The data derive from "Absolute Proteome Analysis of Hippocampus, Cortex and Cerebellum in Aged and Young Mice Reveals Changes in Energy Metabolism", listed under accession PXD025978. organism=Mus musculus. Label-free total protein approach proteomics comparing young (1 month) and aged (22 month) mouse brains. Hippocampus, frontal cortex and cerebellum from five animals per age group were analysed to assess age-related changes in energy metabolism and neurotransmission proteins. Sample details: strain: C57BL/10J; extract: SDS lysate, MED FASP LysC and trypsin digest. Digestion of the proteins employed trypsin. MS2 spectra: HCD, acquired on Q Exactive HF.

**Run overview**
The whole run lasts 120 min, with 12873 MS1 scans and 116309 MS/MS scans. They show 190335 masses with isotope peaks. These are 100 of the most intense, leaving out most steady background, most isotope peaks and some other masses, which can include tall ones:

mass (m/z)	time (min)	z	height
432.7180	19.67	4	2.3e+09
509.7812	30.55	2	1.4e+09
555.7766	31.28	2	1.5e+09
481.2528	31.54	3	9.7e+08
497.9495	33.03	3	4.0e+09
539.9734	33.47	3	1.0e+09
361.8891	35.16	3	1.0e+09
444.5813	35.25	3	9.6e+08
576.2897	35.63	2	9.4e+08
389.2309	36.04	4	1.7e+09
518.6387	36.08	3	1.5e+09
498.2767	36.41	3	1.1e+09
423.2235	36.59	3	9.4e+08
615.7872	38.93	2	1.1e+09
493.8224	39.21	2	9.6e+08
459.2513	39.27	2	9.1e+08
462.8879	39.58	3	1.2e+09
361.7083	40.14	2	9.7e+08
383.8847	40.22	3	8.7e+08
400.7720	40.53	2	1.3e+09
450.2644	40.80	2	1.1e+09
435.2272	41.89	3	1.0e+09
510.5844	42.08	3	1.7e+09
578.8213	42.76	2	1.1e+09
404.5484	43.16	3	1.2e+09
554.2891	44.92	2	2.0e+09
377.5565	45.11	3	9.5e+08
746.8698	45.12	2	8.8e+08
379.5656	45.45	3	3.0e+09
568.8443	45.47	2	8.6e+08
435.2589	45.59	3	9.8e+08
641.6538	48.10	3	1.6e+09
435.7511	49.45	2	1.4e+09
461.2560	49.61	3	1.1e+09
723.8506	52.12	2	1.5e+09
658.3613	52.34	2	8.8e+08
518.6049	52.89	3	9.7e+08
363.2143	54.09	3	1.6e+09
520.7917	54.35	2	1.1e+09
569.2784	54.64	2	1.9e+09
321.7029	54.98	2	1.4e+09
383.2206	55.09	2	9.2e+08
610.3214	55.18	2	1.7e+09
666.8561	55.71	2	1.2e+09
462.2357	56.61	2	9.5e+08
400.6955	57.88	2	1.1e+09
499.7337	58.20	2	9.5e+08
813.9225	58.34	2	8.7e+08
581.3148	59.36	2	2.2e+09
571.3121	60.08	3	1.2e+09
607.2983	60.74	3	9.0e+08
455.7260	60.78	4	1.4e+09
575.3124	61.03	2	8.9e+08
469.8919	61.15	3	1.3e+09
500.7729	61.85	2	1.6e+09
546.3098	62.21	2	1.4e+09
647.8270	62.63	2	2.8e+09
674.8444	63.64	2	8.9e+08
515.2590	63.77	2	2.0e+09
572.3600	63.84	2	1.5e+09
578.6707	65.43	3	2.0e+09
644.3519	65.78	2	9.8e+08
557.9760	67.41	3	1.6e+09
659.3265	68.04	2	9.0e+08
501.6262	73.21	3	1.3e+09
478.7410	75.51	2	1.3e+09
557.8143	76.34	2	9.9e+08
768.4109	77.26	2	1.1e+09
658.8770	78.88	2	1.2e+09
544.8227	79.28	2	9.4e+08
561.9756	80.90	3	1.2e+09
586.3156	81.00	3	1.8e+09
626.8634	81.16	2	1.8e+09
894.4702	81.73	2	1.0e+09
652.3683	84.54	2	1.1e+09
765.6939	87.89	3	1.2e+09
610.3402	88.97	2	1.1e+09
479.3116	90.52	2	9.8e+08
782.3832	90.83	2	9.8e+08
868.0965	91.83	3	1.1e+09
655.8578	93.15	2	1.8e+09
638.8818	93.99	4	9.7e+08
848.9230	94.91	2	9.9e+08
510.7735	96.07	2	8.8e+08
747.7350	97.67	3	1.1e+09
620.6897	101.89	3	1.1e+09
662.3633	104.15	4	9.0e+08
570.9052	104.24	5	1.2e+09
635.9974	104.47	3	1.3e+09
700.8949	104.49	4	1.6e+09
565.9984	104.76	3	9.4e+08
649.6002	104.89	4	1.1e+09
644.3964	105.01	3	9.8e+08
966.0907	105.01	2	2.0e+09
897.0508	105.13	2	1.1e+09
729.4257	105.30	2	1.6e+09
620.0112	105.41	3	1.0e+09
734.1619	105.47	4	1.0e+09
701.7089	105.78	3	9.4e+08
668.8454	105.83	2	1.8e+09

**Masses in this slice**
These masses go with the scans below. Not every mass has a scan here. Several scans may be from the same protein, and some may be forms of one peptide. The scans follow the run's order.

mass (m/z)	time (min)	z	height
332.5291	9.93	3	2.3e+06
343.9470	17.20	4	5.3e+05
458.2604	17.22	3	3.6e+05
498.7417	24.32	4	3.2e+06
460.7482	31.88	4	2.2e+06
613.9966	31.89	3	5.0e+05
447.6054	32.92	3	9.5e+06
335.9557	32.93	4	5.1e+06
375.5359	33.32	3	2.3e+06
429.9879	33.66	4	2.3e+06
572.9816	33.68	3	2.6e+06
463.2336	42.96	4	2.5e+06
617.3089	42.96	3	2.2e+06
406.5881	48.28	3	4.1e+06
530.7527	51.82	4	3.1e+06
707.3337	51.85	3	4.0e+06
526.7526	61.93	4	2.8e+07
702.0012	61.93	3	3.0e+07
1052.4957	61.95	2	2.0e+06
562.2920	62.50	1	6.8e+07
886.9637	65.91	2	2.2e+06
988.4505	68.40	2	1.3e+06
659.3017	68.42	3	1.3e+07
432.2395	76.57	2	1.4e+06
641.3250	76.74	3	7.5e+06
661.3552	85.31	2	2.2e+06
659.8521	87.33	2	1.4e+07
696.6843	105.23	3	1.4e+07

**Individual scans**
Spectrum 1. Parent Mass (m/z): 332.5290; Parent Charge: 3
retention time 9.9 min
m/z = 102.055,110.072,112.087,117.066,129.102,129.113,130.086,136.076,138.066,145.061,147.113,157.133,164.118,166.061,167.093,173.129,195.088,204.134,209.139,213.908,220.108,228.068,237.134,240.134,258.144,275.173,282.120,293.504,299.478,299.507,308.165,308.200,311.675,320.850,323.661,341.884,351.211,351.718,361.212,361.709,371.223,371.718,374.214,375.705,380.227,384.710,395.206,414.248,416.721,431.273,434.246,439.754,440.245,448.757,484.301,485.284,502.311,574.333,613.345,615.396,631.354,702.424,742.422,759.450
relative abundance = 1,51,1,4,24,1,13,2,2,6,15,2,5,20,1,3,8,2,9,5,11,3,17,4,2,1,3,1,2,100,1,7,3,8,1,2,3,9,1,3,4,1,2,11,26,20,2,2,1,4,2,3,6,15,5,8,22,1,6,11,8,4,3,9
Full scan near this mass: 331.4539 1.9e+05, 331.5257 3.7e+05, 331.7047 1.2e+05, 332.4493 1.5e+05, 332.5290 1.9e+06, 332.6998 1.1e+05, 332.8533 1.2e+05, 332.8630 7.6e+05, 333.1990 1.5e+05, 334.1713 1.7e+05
Proposed peptides:
#1 VHGSLARAGK, 0.99
Source protein: Ubiquitin-like FUBI-ribosomal protein eS30 fusion protein (Fau, P62862)
Peaks accounted for: 110.072 -> imm(H) | 112.087 -> imm(R-NH3) | 117.066 -> internal GS-CO | 129.102 -> y1-H2O | 129.113 -> imm(R) | 130.086 -> y1-NH3 | 145.061 -> internal GS | 147.113 -> y1 | 167.093 -> internal HG-CO | 195.088 -> internal HG | 204.134 -> y2 | 209.139 -> a2 | 237.134 -> b2 | 258.144 -> y3-NH3 | 275.173 -> y3 | 282.120 -> internal HGS | 299.507 -> y9^3+ | 308.200 -> y6^2+ | 351.718 -> y7^2+ | 361.212 -> b7^2+ | 371.223 -> y8-H2O^2+ | 371.718 -> y8-NH3^2+ | 380.227 -> y8^2+ | 395.206 -> internal HGSL | 414.248 -> y4-NH3 | 416.721 -> b9-NH3^2+ | 431.273 -> y4 | 439.754 -> y9-H2O^2+ | 440.245 -> y9-NH3^2+ | 448.757 -> y9^2+ | 485.284 -> y5-NH3 | 502.311 -> y5 | 615.396 -> y6 | 702.424 -> y7 | 742.422 -> y8-NH3 | 759.450 -> y8

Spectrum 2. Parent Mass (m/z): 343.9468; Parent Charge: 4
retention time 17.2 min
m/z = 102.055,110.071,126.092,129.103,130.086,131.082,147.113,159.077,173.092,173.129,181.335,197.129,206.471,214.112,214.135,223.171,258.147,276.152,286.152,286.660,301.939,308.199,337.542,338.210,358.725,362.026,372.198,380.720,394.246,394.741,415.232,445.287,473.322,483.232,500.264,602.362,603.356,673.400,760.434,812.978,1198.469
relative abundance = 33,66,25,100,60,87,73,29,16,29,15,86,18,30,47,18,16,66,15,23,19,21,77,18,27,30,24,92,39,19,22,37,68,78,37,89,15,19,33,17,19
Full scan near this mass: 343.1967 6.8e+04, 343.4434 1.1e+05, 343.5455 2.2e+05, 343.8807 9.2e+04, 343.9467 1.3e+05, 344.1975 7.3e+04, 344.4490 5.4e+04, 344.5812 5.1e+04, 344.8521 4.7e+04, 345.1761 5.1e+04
Proposed peptides:
#1 QRSQISAEARVK, 0.99
Source protein: Girdin (Ccdc88a, Q5SNZ0)
Peaks accounted for: 102.055 -> imm(E) | 129.103 -> y1-H2O | 130.086 -> y1-NH3 | 147.113 -> y1 | 372.198 -> b3 | 380.720 -> y7^2+ | 473.322 -> y4 | 483.232 -> b4-NH3 | 500.264 -> b4 | 602.362 -> y5 | 673.400 -> y6 | 760.434 -> y7

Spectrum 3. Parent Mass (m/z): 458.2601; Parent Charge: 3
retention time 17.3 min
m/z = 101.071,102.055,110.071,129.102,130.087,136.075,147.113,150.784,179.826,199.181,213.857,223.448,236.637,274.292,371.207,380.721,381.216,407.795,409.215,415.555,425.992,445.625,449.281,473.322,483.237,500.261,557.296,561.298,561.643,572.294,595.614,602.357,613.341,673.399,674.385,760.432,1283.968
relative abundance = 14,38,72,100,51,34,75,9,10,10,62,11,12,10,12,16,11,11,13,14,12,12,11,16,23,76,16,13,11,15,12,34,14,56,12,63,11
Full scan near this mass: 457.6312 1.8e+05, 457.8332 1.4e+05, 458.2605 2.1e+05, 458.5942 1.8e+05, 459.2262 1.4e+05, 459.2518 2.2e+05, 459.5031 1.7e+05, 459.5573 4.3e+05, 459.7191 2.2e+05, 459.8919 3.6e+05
The same neutral mass as scan 2, at another charge and at about the same time. Shared peaks include that scan's b4, y1, y4, y5, y6, y7 and y7^2+.
Proposed peptides:
#1 QRSQISAEARVK, 0.99
Source protein: Girdin (Ccdc88a, Q5SNZ0)
Peaks accounted for: 101.071 -> a1 | 102.055 -> imm(E) | 129.102 -> y1-H2O | 130.087 -> y1-NH3 | 147.113 -> y1 | 380.721 -> y7^2+ | 473.322 -> y4 | 483.237 -> b4-NH3 | 500.261 -> b4 | 602.357 -> y5 | 613.341 -> b5 | 673.399 -> y6 | 760.432 -> y7

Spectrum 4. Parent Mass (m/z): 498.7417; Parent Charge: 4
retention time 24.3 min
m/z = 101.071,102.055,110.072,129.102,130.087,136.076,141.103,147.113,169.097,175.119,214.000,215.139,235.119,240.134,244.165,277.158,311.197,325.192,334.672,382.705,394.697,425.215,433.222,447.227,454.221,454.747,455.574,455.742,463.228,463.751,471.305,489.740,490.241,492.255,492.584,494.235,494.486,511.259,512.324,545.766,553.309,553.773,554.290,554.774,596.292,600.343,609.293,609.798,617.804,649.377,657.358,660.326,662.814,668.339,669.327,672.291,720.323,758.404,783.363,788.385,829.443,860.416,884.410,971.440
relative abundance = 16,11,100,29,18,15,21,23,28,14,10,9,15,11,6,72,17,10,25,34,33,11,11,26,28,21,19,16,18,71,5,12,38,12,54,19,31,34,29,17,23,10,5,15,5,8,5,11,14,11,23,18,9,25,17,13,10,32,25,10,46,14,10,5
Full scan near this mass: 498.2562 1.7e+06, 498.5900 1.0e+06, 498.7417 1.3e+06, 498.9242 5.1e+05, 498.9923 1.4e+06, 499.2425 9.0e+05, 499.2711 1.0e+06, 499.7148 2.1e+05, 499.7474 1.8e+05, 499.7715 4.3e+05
Proposed peptides:
#1 ERLLHDEQSTDDSRYK, 0.99
Source protein: Girdin (Ccdc88a, Q5SNZ0)
Peaks accounted for: 101.071 -> imm(Q) | 102.055 -> a1 | 110.072 -> imm(H) | 129.102 -> y1-H2O | 130.087 -> y1-NH3 | 136.076 -> imm(Y) | 147.113 -> y1 | 277.158 -> y4^2+ | 325.192 -> b5^2+ | 334.672 -> y5^2+ | 382.705 -> b6^2+ | 447.227 -> b7^2+ | 494.235 -> precursor-H2O^4+ | 494.486 -> precursor-NH3^4+ | 511.259 -> b8^2+ | 512.324 -> b4 | 545.766 -> b9-H2O^2+ | 553.309 -> y4 | 554.774 -> b9^2+ | 596.292 -> b10-H2O^2+ | 649.377 -> b5 | 662.814 -> b11^2+ | 668.339 -> y5 | 672.291 -> y11^2+ | 720.323 -> b12^2+ | 783.363 -> y6 | 884.410 -> y7 | 971.440 -> y8
Apparently also in the isolation window: APATGPVAADK, charge 2, m/z 499.27; its peaks: 169.097 -> b2 | 240.134 -> b3 | 657.358 -> y7 | 758.404 -> y8 | 829.443 -> y9

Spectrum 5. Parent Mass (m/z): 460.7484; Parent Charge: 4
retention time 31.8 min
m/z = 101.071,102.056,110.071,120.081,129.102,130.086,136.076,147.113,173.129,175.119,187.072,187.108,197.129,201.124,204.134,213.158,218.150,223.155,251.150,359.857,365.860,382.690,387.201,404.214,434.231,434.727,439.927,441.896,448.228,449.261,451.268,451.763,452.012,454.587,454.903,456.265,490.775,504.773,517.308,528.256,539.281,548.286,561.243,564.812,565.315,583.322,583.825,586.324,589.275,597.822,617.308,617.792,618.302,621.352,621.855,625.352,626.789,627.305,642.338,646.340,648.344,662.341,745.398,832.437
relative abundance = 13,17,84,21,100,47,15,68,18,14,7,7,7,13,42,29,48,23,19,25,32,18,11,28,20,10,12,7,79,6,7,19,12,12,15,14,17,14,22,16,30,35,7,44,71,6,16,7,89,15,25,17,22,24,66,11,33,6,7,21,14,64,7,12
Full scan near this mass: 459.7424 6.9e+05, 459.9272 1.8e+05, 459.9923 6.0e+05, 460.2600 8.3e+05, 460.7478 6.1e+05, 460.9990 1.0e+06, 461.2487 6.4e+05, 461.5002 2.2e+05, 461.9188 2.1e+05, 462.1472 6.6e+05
Proposed peptides:
#1 RTESRQHLSVELADAK, 0.99
Source protein: Girdin (Ccdc88a, Q5SNZ0)
Peaks accounted for: 101.071 -> imm(Q) | 102.056 -> imm(E) | 110.071 -> imm(H) | 129.102 -> y1-H2O | 130.086 -> y1-NH3 | 147.113 -> y1 | 201.124 -> y2-NH3 | 218.150 -> y2 | 365.860 -> b9^3+ | 387.201 -> b3 | 404.214 -> y4 | 441.896 -> b11^3+ | 448.228 -> b7^2+ | 504.773 -> b8^2+ | 539.281 -> b9-H2O^2+ | 548.286 -> b9^2+ | 597.822 -> b10^2+ | 646.340 -> y6 | 662.341 -> b11^2+ | 832.437 -> y8

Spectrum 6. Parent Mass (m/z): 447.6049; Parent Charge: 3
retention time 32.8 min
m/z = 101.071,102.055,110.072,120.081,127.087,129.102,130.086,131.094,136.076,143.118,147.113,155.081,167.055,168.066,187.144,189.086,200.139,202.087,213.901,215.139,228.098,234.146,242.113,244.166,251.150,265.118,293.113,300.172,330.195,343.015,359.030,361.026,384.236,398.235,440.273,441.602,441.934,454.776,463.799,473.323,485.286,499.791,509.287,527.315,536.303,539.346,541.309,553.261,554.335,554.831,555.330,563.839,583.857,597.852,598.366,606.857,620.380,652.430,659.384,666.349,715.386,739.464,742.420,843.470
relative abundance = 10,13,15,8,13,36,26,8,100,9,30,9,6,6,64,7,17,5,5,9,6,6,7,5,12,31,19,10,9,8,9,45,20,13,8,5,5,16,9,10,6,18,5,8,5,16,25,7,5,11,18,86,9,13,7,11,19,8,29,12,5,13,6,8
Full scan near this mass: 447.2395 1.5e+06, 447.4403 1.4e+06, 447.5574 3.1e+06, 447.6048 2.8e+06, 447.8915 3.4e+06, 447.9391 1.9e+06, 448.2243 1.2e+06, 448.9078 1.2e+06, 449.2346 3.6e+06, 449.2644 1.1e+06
Proposed peptides:
#1 TIAEGRRIPISK, 0.90
Source protein: Signal recognition particle 19 kDa protein (Srp19, Q9D104)
Peaks accounted for: 102.055 -> imm(E) | 129.102 -> y1-H2O | 130.086 -> y1-NH3 | 147.113 -> y1 | 187.144 -> a2 | 215.139 -> b2 | 234.146 -> y2 | 441.602 -> precursor-H2O^3+ | 441.934 -> precursor-NH3^3+ | 463.799 -> y8^2+ | 554.335 -> b10^2+ | 554.831 -> y10-H2O^2+ | 555.330 -> y10-NH3^2+ | 563.839 -> y10^2+ | 597.852 -> b11^2+ | 620.380 -> y11^2+

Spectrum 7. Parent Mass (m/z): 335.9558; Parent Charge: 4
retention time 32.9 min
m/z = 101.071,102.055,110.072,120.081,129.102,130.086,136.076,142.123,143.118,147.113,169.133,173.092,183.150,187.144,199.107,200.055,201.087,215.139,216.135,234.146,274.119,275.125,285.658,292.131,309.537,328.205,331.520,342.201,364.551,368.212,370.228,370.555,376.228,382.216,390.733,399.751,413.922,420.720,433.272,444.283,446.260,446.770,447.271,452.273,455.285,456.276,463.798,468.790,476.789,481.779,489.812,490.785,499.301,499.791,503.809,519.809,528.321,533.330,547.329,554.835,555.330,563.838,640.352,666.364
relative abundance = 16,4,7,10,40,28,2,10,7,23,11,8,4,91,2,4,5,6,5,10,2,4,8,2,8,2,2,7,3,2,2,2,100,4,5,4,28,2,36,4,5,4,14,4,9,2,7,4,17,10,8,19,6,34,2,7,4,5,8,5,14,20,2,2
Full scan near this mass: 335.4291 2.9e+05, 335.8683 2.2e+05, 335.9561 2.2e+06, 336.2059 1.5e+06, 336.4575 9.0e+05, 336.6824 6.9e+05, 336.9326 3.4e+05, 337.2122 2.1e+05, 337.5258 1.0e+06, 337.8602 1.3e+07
Same neutral mass as scan 6, in a different charge state and at about the same time. The peaks in common include that scan's b2, y1, y2, y8^2+ and y10^2+.
Proposed peptides:
#1 TIAEGRRIPISK, 0.99
Source protein: Signal recognition particle 19 kDa protein (Srp19, Q9D104)
Peaks accounted for: 102.055 -> imm(E) | 129.102 -> y1-H2O | 130.086 -> y1-NH3 | 147.113 -> y1 | 173.092 -> internal AE-CO | 187.144 -> a2 | 201.087 -> internal AE | 215.139 -> b2 | 216.135 -> y2-H2O | 234.146 -> y2 | 309.537 -> y8^3+ | 376.228 -> y10^3+ | 413.922 -> y11^3+ | 444.283 -> y4 | 455.285 -> y8-NH3^2+ | 463.798 -> y8^2+ | 519.809 -> y9-NH3^2+ | 528.321 -> y9^2+ | 554.835 -> y10-H2O^2+ | 555.330 -> y10-NH3^2+ | 563.838 -> y10^2+

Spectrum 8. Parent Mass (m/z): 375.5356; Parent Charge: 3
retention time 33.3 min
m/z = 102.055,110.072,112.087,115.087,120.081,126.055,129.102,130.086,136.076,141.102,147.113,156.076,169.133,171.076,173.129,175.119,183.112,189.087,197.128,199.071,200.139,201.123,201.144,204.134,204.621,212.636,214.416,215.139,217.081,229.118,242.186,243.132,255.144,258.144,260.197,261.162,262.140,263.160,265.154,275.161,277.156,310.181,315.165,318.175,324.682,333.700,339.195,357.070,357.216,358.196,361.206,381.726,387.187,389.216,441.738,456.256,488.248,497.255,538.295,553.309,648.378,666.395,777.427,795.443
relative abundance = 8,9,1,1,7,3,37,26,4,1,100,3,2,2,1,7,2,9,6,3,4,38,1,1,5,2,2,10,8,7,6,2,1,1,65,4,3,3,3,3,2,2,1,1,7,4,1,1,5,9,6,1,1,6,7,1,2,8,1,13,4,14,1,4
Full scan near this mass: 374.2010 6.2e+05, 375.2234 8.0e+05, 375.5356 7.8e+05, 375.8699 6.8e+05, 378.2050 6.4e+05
Proposed peptides:
#1 LESELSRYK, 0.99
Source protein: Girdin (Ccdc88a, Q5SNZ0)
Peaks accounted for: 102.055 -> imm(E) | 112.087 -> imm(R-NH3) | 129.102 -> y1-H2O | 130.086 -> y1-NH3 | 136.076 -> imm(Y) | 147.113 -> y1 | 173.129 -> internal LS-CO | 183.112 -> internal LS-H2O | 189.087 -> internal ES-CO | 199.071 -> internal ES-H2O | 201.123 -> internal LS | 215.139 -> a2 | 217.081 -> internal ES | 243.132 -> b2 | 277.156 -> y4^2+ | 310.181 -> y2 | 333.700 -> y5^2+ | 389.216 -> y6-H2O^2+ | 441.738 -> y7^2+ | 497.255 -> y8-H2O^2+ | 553.309 -> y4 | 648.378 -> y5-H2O | 666.395 -> y5 | 777.427 -> y6-H2O | 795.443 -> y6

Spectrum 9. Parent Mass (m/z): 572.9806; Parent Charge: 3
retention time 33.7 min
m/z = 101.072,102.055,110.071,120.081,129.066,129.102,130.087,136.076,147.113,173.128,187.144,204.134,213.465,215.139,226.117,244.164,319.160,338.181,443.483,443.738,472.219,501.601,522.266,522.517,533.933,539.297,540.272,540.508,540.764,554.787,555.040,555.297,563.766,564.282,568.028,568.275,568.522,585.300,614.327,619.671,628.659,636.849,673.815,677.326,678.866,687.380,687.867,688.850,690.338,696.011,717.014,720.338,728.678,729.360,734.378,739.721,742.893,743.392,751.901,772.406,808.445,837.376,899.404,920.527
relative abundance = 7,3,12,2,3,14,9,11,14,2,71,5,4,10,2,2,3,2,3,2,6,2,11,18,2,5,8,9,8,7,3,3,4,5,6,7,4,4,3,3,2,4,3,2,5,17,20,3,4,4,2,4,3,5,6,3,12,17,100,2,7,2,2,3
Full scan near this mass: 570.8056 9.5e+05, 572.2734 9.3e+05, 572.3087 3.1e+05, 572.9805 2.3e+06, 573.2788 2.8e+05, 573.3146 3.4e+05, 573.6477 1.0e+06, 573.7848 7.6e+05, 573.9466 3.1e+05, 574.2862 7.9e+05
Proposed peptides:
#1 TIETLRENSERQIK, 0.90
Source protein: Girdin (Ccdc88a, Q5SNZ0)
Peaks accounted for: 101.072 -> imm(Q) | 102.055 -> imm(E) | 129.102 -> y1-H2O | 130.087 -> y1-NH3 | 147.113 -> y1 | 187.144 -> a2 | 215.139 -> b2 | 501.601 -> y12^3+ | 539.297 -> y13^3+ | 636.849 -> y10^2+ | 678.866 -> y11-NH3^2+ | 687.380 -> y11^2+ | 742.893 -> y12-H2O^2+ | 743.392 -> y12-H2O^2+ isotope | 751.901 -> y12^2+ | 808.445 -> y13^2+

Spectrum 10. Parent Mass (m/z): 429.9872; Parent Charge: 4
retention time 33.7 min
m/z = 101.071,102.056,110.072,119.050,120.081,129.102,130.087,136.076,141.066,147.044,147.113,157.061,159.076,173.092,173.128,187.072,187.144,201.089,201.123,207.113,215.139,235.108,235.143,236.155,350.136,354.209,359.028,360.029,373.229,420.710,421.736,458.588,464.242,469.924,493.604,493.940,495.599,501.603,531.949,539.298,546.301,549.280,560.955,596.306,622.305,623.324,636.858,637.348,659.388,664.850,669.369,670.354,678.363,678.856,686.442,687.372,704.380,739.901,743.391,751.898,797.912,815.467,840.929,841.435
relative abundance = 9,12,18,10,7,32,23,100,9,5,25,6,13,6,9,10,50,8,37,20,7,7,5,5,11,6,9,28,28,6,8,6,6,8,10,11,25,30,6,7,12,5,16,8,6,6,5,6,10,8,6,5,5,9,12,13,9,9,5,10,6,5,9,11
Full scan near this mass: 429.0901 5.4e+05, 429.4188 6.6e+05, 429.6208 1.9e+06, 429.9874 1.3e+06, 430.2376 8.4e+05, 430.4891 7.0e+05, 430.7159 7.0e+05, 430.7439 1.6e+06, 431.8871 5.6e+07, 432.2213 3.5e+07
The same neutral mass as scan 9, in a different charge state and at about the same time. Recurring here: scan 9's b2, y1, y10^2+, y11^2+, y12^2+, y12^3+ and y13^3+.
Proposed peptides:
#1 TIETLRENSERQIK, 0.90
Source protein: Girdin (Ccdc88a, Q5SNZ0)
Peaks accounted for: 101.071 -> imm(Q) | 102.056 -> imm(E) | 129.102 -> y1-H2O | 130.087 -> y1-NH3 | 147.113 -> y1 | 187.144 -> a2 | 215.139 -> b2 | 458.588 -> y11^3+ | 501.603 -> y12^3+ | 539.298 -> y13^3+ | 636.858 -> y10^2+ | 687.372 -> y11^2+ | 751.898 -> y12^2+

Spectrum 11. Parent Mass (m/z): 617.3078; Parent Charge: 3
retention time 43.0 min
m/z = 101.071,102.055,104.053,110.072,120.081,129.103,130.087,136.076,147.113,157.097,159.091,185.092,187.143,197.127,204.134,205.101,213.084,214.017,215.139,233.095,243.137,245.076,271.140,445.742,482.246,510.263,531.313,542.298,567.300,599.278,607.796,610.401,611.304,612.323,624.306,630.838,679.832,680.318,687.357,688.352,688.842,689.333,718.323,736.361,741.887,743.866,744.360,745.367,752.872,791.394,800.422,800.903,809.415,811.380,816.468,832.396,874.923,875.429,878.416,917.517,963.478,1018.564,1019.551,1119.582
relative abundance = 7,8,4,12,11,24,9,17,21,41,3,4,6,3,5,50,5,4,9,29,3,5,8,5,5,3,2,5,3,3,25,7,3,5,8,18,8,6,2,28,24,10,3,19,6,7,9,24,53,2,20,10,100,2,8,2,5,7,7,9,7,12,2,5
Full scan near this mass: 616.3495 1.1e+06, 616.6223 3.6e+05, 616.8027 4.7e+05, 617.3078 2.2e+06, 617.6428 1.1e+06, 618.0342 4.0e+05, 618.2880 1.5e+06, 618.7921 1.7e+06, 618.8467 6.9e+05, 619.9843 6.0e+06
Proposed peptides:
#1 TMLEDQLEGTRARSDK, 0.99
Source protein: Girdin (Ccdc88a, Q5SNZ0)
Peaks accounted for: 101.071 -> imm(Q) | 102.055 -> imm(E) | 104.053 -> imm(M) | 129.103 -> y1-H2O | 130.087 -> y1-NH3 | 147.113 -> y1 | 205.101 -> a2 | 233.095 -> b2 | 245.076 -> internal ED | 445.742 -> y8^2+ | 510.263 -> y9^2+ | 611.304 -> precursor-H2O^3+ | 630.838 -> y11^2+ | 679.832 -> y12-NH3^2+ | 688.352 -> y12^2+ | 743.866 -> y13-H2O^2+ | 744.360 -> y13-NH3^2+ | 752.872 -> y13^2+ | 800.903 -> y14-NH3^2+ | 809.415 -> y14^2+

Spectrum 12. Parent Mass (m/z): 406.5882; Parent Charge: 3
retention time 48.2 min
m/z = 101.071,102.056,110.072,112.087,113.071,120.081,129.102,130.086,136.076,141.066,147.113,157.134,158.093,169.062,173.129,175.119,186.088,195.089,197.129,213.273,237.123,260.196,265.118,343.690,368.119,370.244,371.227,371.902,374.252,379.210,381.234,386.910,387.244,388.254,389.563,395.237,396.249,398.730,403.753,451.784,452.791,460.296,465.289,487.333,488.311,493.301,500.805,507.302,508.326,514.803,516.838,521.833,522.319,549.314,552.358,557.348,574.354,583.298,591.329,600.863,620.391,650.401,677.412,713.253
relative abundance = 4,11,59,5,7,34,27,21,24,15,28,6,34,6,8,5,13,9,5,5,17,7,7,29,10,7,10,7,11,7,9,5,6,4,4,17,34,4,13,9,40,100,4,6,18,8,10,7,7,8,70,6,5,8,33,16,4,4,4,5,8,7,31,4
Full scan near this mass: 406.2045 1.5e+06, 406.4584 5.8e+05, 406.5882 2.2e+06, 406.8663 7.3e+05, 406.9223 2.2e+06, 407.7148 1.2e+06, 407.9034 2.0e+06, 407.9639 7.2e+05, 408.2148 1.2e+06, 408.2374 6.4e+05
Proposed peptides: unidentified

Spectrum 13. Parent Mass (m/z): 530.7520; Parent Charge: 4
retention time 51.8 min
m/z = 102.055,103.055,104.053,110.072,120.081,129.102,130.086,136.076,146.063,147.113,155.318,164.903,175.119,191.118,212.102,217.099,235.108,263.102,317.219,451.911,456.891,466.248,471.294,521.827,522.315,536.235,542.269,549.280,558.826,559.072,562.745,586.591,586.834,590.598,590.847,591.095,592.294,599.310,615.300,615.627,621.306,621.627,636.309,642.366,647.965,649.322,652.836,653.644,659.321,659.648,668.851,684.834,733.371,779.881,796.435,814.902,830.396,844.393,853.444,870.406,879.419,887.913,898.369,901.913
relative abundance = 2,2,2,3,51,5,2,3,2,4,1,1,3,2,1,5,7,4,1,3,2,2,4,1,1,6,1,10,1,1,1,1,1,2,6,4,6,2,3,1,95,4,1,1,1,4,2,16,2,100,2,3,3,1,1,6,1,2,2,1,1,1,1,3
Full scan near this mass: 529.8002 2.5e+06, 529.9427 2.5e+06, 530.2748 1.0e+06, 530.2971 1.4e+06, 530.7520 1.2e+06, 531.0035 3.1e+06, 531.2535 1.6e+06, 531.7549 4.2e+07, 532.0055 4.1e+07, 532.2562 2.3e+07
Proposed peptides:
#1 KYEDICPSTHNM[+15.9949]DVPNIK, 0.90
Source protein: Eukaryotic translation initiation factor 5A-1 (Eif5a, P63242) (or a close relative)
Peaks accounted for: 102.055 -> imm(E) | 104.053 -> imm(M) | 110.072 -> imm(H) | 129.102 -> y1-H2O | 130.086 -> y1-NH3 | 136.076 -> imm(Y) | 147.113 -> y1 | 456.891 -> y12^3+ | 471.294 -> y4 | 536.235 -> b4 | 542.269 -> y9^2+ | 636.309 -> y11^2+ | 649.322 -> b5 | 652.836 -> y12-CH4SO^2+ | 684.834 -> y12^2+

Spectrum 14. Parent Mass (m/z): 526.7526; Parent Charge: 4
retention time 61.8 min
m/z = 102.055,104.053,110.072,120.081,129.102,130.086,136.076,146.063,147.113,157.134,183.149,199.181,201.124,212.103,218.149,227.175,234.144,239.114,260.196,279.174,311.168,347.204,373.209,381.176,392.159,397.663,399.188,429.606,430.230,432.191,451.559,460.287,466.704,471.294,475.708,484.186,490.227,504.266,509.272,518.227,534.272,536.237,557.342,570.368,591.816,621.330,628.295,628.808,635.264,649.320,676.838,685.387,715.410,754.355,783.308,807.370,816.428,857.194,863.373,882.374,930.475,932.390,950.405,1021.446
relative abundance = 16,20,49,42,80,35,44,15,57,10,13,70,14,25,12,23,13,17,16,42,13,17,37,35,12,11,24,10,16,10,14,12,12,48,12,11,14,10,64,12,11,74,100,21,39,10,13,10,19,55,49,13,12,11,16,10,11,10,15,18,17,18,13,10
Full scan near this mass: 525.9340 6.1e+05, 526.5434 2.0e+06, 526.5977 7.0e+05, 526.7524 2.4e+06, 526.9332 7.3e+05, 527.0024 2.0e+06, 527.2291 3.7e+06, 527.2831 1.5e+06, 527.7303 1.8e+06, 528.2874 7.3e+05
Relative to scan 13, this peptide measures about 16.00 Da lighter. Shared peaks include scan 13's b4, b5, y1 and y4. Moved by the same mass, divided by the ion's charge: that scan's y9^2+ to 534.272, y12^2+ to 676.838, y12^3+ to 451.559.
Proposed peptides:
#1 KYEDICPSTHNMDVPNIK, 0.99
Source protein: Eukaryotic translation initiation factor 5A-1 (Eif5a, P63242) (or a close relative)
Peaks accounted for: 102.055 -> imm(E) | 104.053 -> imm(M) | 110.072 -> imm(H) | 129.102 -> y1-H2O | 130.086 -> y1-NH3 | 136.076 -> imm(Y) | 147.113 -> y1 | 260.196 -> y2 | 451.559 -> y12^3+ | 471.294 -> y4 | 518.227 -> b4-H2O | 534.272 -> y9^2+ | 536.237 -> b4 | 570.368 -> y5 | 621.330 -> a5 | 649.320 -> b5 | 676.838 -> y12^2+ | 685.387 -> y6 | 816.428 -> y7 | 930.475 -> y8

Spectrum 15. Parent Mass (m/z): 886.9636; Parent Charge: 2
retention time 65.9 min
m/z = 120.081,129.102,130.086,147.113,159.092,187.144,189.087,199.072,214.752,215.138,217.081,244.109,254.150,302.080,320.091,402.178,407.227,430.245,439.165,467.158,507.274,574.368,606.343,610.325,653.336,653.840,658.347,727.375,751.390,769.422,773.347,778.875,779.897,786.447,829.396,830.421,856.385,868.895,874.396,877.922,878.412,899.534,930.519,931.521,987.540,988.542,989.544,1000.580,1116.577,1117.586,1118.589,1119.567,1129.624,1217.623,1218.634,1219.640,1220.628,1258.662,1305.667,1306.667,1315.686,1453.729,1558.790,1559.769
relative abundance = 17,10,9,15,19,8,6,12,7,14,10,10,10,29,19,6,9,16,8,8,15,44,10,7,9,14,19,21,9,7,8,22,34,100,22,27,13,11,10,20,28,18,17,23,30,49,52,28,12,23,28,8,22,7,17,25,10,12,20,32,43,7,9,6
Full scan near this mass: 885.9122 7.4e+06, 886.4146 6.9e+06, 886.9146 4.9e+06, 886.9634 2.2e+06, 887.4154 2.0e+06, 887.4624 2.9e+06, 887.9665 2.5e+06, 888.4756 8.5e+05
Proposed peptides:
#1 ITGWGEETLPDGRTIK, 0.99
Source protein: Tubulointerstitial nephritis antigen-like (Tinagl1, Q99JR5)
Peaks accounted for: 129.102 -> y1-H2O | 130.086 -> y1-NH3 | 147.113 -> y1 | 159.092 -> imm(W) | 187.144 -> a2 | 215.138 -> b2 | 244.109 -> internal GW | 254.150 -> b3-H2O | 402.178 -> internal TGWG | 574.368 -> y5 | 658.347 -> y12^2+ | 751.390 -> y13^2+ | 769.422 -> y7-NH3 | 773.347 -> b7 | 779.897 -> y14^2+ | 786.447 -> y7 | 830.421 -> y15^2+ | 856.385 -> b8-H2O | 874.396 -> b8 | 899.534 -> y8 | 1000.580 -> y9 | 1129.624 -> y10 | 1258.662 -> y11 | 1315.686 -> y12 | 1558.790 -> y14
Apparently also in the isolation window: DTCFSTEGPNLVTRCK, charge 2, m/z 885.91; its peaks: 217.081 -> b2 | 320.091 -> b3 | 467.158 -> b4 | 507.274 -> y4 | 606.343 -> y5 | 930.519 -> y8 | 987.540 -> y9 | 1116.577 -> y10

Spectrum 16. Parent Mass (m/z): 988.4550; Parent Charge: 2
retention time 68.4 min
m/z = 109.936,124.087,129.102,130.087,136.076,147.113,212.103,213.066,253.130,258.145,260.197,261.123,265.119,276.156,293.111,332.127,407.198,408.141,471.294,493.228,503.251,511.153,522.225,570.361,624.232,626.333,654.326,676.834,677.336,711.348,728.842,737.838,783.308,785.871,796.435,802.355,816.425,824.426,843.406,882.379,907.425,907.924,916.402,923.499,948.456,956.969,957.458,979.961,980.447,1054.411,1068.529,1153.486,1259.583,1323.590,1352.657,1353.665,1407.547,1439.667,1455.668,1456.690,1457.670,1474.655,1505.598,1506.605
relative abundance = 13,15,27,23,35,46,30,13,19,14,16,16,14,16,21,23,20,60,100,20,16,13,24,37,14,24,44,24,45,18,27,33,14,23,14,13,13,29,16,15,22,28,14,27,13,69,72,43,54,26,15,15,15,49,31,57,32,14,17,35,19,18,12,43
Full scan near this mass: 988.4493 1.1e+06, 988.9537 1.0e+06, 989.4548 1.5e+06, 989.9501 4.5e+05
Against scan 14, the neutral mass is about 128.09 Da lighter. Recurring here: scan 14's y1, y2, y4, y5, y7 and y12^2+. Shifted by that mass: scan 14's b4 to 408.141 (b3 here).
Proposed peptides:
#1 YEDICPSTHNMDVPNIK, 0.99
Source protein: Eukaryotic translation initiation factor 5A-1 (Eif5a, P63242) (or a close relative)
Peaks accounted for: 129.102 -> y1-H2O | 130.087 -> y1-NH3 | 136.076 -> imm(Y) | 147.113 -> y1 | 260.197 -> y2 | 265.119 -> a2 | 293.111 -> b2 | 332.127 -> internal DIC | 408.141 -> b3 | 471.294 -> y4 | 570.361 -> y5 | 624.232 -> b5 | 676.834 -> y12^2+ | 816.425 -> y7 | 1352.657 -> y12 | 1455.668 -> y13 | 1505.598 -> b13

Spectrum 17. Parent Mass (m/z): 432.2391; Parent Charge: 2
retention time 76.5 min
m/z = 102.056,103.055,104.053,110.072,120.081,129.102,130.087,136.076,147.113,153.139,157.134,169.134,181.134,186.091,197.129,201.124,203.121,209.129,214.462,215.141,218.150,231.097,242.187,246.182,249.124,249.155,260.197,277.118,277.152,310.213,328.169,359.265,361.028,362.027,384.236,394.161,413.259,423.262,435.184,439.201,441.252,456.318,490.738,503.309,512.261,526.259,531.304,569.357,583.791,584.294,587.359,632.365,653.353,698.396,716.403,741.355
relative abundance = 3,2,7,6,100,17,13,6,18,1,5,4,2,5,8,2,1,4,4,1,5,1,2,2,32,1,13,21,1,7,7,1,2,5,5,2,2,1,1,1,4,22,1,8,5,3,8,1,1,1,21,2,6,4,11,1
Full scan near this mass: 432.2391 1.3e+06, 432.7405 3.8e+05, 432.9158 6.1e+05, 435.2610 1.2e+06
Proposed peptides:
#1 FEMPVLK, 0.99
Source protein: Ras association domain-containing protein 2 (Rassf2, Q8BMS9)
Peaks accounted for: 102.056 -> imm(E) | 104.053 -> imm(M) | 120.081 -> imm(F) | 129.102 -> y1-H2O | 130.087 -> y1-NH3 | 147.113 -> y1 | 169.134 -> internal PV-CO | 197.129 -> internal PV | 242.187 -> y2-H2O | 249.124 -> a2 | 260.197 -> y2 | 277.118 -> b2 | 310.213 -> internal PVL | 328.169 -> internal MPV | 359.265 -> y3 | 441.252 -> internal MPVL | 456.318 -> y4 | 587.359 -> y5 | 698.396 -> y6-H2O | 716.403 -> y6

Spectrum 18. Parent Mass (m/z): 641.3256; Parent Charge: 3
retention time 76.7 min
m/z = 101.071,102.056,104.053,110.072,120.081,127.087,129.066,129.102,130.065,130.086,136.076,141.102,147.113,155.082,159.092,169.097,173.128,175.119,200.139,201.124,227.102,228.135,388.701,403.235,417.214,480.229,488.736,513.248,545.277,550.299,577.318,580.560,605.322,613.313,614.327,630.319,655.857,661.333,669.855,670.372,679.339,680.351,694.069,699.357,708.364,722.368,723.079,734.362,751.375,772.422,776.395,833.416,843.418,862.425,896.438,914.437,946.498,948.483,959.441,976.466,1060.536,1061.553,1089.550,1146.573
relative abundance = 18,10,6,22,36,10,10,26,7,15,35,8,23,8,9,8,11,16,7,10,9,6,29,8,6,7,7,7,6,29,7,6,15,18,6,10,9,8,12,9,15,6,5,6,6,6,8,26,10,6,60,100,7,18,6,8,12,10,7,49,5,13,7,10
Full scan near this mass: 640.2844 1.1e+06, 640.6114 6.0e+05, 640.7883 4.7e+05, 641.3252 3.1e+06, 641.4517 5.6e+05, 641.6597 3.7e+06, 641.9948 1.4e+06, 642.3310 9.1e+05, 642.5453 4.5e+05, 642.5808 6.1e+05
Proposed peptides:
#1 YRWVEQNLGPEFVER, 0.99
Source protein: 5'(3')-deoxyribonucleotidase, cytosolic type (Nt5c, Q9JM14)
Peaks accounted for: 101.071 -> imm(Q) | 102.056 -> imm(E) | 120.081 -> imm(F) | 127.087 -> internal GP-CO | 136.076 -> imm(Y) | 155.082 -> internal GP | 159.092 -> imm(W) | 175.119 -> y1 | 200.139 -> internal NL-CO | 227.102 -> internal PE | 228.135 -> internal NL | 388.701 -> y6^2+ | 403.235 -> y3 | 417.214 -> y7^2+ | 480.229 -> b7-NH3^2+ | 488.736 -> b7^2+ | 545.277 -> b8^2+ | 550.299 -> y4 | 605.322 -> b4 | 613.313 -> b10-H2O^2+ | 661.333 -> y5-H2O | 679.339 -> y5 | 734.362 -> b5 | 751.375 -> b12-H2O^2+ | 776.395 -> y6 | 833.416 -> y7 | 862.425 -> b6 | 946.498 -> y8 | 959.441 -> b7-NH3 | 976.466 -> b7 | 1060.536 -> y9 | 1061.553 -> a8 | 1089.550 -> b8 | 1146.573 -> b9

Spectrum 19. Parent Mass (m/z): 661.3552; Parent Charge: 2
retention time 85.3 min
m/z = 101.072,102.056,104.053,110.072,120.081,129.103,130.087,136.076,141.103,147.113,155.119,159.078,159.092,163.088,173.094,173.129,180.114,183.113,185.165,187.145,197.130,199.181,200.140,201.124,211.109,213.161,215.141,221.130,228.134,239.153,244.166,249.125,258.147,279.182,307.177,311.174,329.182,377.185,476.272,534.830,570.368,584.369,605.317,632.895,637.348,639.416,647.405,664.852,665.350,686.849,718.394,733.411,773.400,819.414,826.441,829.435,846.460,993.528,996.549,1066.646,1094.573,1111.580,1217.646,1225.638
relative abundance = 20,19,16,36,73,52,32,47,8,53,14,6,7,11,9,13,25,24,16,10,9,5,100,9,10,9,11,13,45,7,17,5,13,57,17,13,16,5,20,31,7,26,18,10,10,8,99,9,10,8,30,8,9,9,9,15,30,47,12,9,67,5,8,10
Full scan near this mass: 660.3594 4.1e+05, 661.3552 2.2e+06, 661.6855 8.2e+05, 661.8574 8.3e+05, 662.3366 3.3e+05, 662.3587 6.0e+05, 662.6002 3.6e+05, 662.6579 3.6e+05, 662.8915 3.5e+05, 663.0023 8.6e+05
Proposed peptides:
#1 NLTFQLESLEK, 0.99
Source protein: Girdin (Ccdc88a, Q5SNZ0)
Peaks accounted for: 101.072 -> imm(Q) | 102.056 -> imm(E) | 120.081 -> imm(F) | 129.103 -> y1-H2O | 130.087 -> y1-NH3 | 147.113 -> y1 | 173.129 -> internal SL-CO | 183.113 -> internal SL-H2O | 187.145 -> internal LT-CO | 197.130 -> internal LT-H2O | 200.140 -> a2 | 201.124 -> internal SL | 211.109 -> b2-NH3 | 215.141 -> internal LT | 221.130 -> internal TF-CO | 228.134 -> b2 | 249.125 -> internal TF | 258.147 -> y2-H2O | 311.174 -> b3-H2O | 329.182 -> b3 | 377.185 -> internal TFQ | 476.272 -> y4 | 605.317 -> y5 | 718.394 -> y6 | 829.435 -> y7-NH3 | 846.460 -> y7 | 993.528 -> y8 | 1094.573 -> y9

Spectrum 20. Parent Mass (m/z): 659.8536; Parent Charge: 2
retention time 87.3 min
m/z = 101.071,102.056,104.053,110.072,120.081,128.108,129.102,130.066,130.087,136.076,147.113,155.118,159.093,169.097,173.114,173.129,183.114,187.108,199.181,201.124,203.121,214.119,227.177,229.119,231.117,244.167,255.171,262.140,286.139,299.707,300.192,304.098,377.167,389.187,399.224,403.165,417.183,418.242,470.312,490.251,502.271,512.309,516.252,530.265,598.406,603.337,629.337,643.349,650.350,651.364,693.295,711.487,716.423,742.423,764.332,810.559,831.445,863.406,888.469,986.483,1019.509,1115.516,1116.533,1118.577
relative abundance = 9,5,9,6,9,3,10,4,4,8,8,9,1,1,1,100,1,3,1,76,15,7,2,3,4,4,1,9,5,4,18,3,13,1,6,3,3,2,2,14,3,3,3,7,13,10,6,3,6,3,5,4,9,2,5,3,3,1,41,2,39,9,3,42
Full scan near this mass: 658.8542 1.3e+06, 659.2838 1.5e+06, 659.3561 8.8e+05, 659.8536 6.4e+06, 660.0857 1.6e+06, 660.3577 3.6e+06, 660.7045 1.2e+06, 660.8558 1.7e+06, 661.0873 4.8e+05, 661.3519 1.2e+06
Proposed peptides:
#1 TVVMGDLLIDDK, 0.99
Source protein: 5'(3')-deoxyribonucleotidase, cytosolic type (Nt5c, Q9JM14)
Peaks accounted for: 104.053 -> imm(M) | 129.102 -> y1-H2O | 130.087 -> y1-NH3 | 147.113 -> y1 | 173.129 -> a2 | 183.114 -> b2-H2O | 199.181 -> internal LL-CO | 201.124 -> b2 | 203.121 -> internal VM-CO | 227.177 -> internal LL | 229.119 -> internal DL | 231.117 -> internal VM | 262.140 -> y2 | 286.139 -> internal GDL | 300.192 -> b3 | 304.098 -> internal MGD | 377.167 -> y3 | 399.224 -> internal GDLL | 403.165 -> internal VMGD | 417.183 -> internal MGDL | 490.251 -> y4 | 603.337 -> y5 | 716.423 -> y6 | 831.445 -> y7 | 888.469 -> y8 | 1019.509 -> y9 | 1118.577 -> y10
Apparently also in the isolation window: GDYFRYLAEVACGDDRK, charge 3, m/z 659.98; its peaks: 418.242 -> y3 | 693.295 -> y6 | 764.332 -> y7 | 863.406 -> y8 | 1115.516 -> b9

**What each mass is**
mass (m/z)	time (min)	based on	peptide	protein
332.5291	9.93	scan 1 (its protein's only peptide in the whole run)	VHGSLARAGK	Fau (rests on one peptide)
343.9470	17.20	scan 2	QRSQISAEARVK	Ccdc88a
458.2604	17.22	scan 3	QRSQISAEARVK	Ccdc88a
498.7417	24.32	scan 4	ERLLHDEQSTDDSRYK	Ccdc88a
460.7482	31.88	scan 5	RTESRQHLSVELADAK	Ccdc88a
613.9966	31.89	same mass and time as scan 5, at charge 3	RTESRQHLSVELADAK	Ccdc88a
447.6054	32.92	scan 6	TIAEGRRIPISK	Srp19
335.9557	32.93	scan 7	TIAEGRRIPISK	Srp19
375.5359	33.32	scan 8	LESELSRYK	Ccdc88a
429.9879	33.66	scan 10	TIETLRENSERQIK	Ccdc88a
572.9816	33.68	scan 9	TIETLRENSERQIK	Ccdc88a
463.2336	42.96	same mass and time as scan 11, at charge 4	TMLEDQLEGTRARSDK	Ccdc88a
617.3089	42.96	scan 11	TMLEDQLEGTRARSDK	Ccdc88a
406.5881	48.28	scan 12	unknown	-
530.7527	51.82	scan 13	KYEDICPSTHNM[+15.9949]DVPNIK	Eif5a (or a close relative)
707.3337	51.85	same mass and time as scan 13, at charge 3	KYEDICPSTHNM[+15.9949]DVPNIK	Eif5a (or a close relative)
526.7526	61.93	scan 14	KYEDICPSTHNMDVPNIK	Eif5a (or a close relative)
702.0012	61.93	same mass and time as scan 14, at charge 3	KYEDICPSTHNMDVPNIK	Eif5a (or a close relative)
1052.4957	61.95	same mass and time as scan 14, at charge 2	KYEDICPSTHNMDVPNIK	Eif5a (or a close relative)
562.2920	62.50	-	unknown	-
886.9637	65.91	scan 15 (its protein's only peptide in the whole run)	ITGWGEETLPDGRTIK	Tinagl1 (rests on one peptide)
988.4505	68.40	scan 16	YEDICPSTHNMDVPNIK	Eif5a (or a close relative)
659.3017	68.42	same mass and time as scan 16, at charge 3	YEDICPSTHNMDVPNIK	Eif5a (or a close relative)
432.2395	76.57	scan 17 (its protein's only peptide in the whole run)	FEMPVLK	Rassf2 (rests on one peptide)
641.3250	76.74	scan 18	YRWVEQNLGPEFVER	Nt5c
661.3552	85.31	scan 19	NLTFQLESLEK	Ccdc88a
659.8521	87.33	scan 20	TVVMGDLLIDDK	Nt5c
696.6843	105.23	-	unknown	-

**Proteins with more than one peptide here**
- Scans 2, 3, 4, 5, 8, 9, 10, 11 and 19: 7 peptides of Girdin (Ccdc88a, Q5SNZ0). These scans cover residues 242-257, 325-333, 361-376, 541-554, 572-583, 684-694 and 940-955 of its 1873 residues.
- Scans 13, 14 and 16: 2 peptides of Eukaryotic translation initiation factor 5A-1 (Eif5a, P63242). These scans cover residues 68-85 of its 154 residues. Each could also come from a close relative.
- Scans 18 and 20: 2 peptides of 5'(3')-deoxyribonucleotidase, cytosolic type (Nt5c, Q9JM14). These scans cover residues 115-129 and 137-148 of its 200 residues.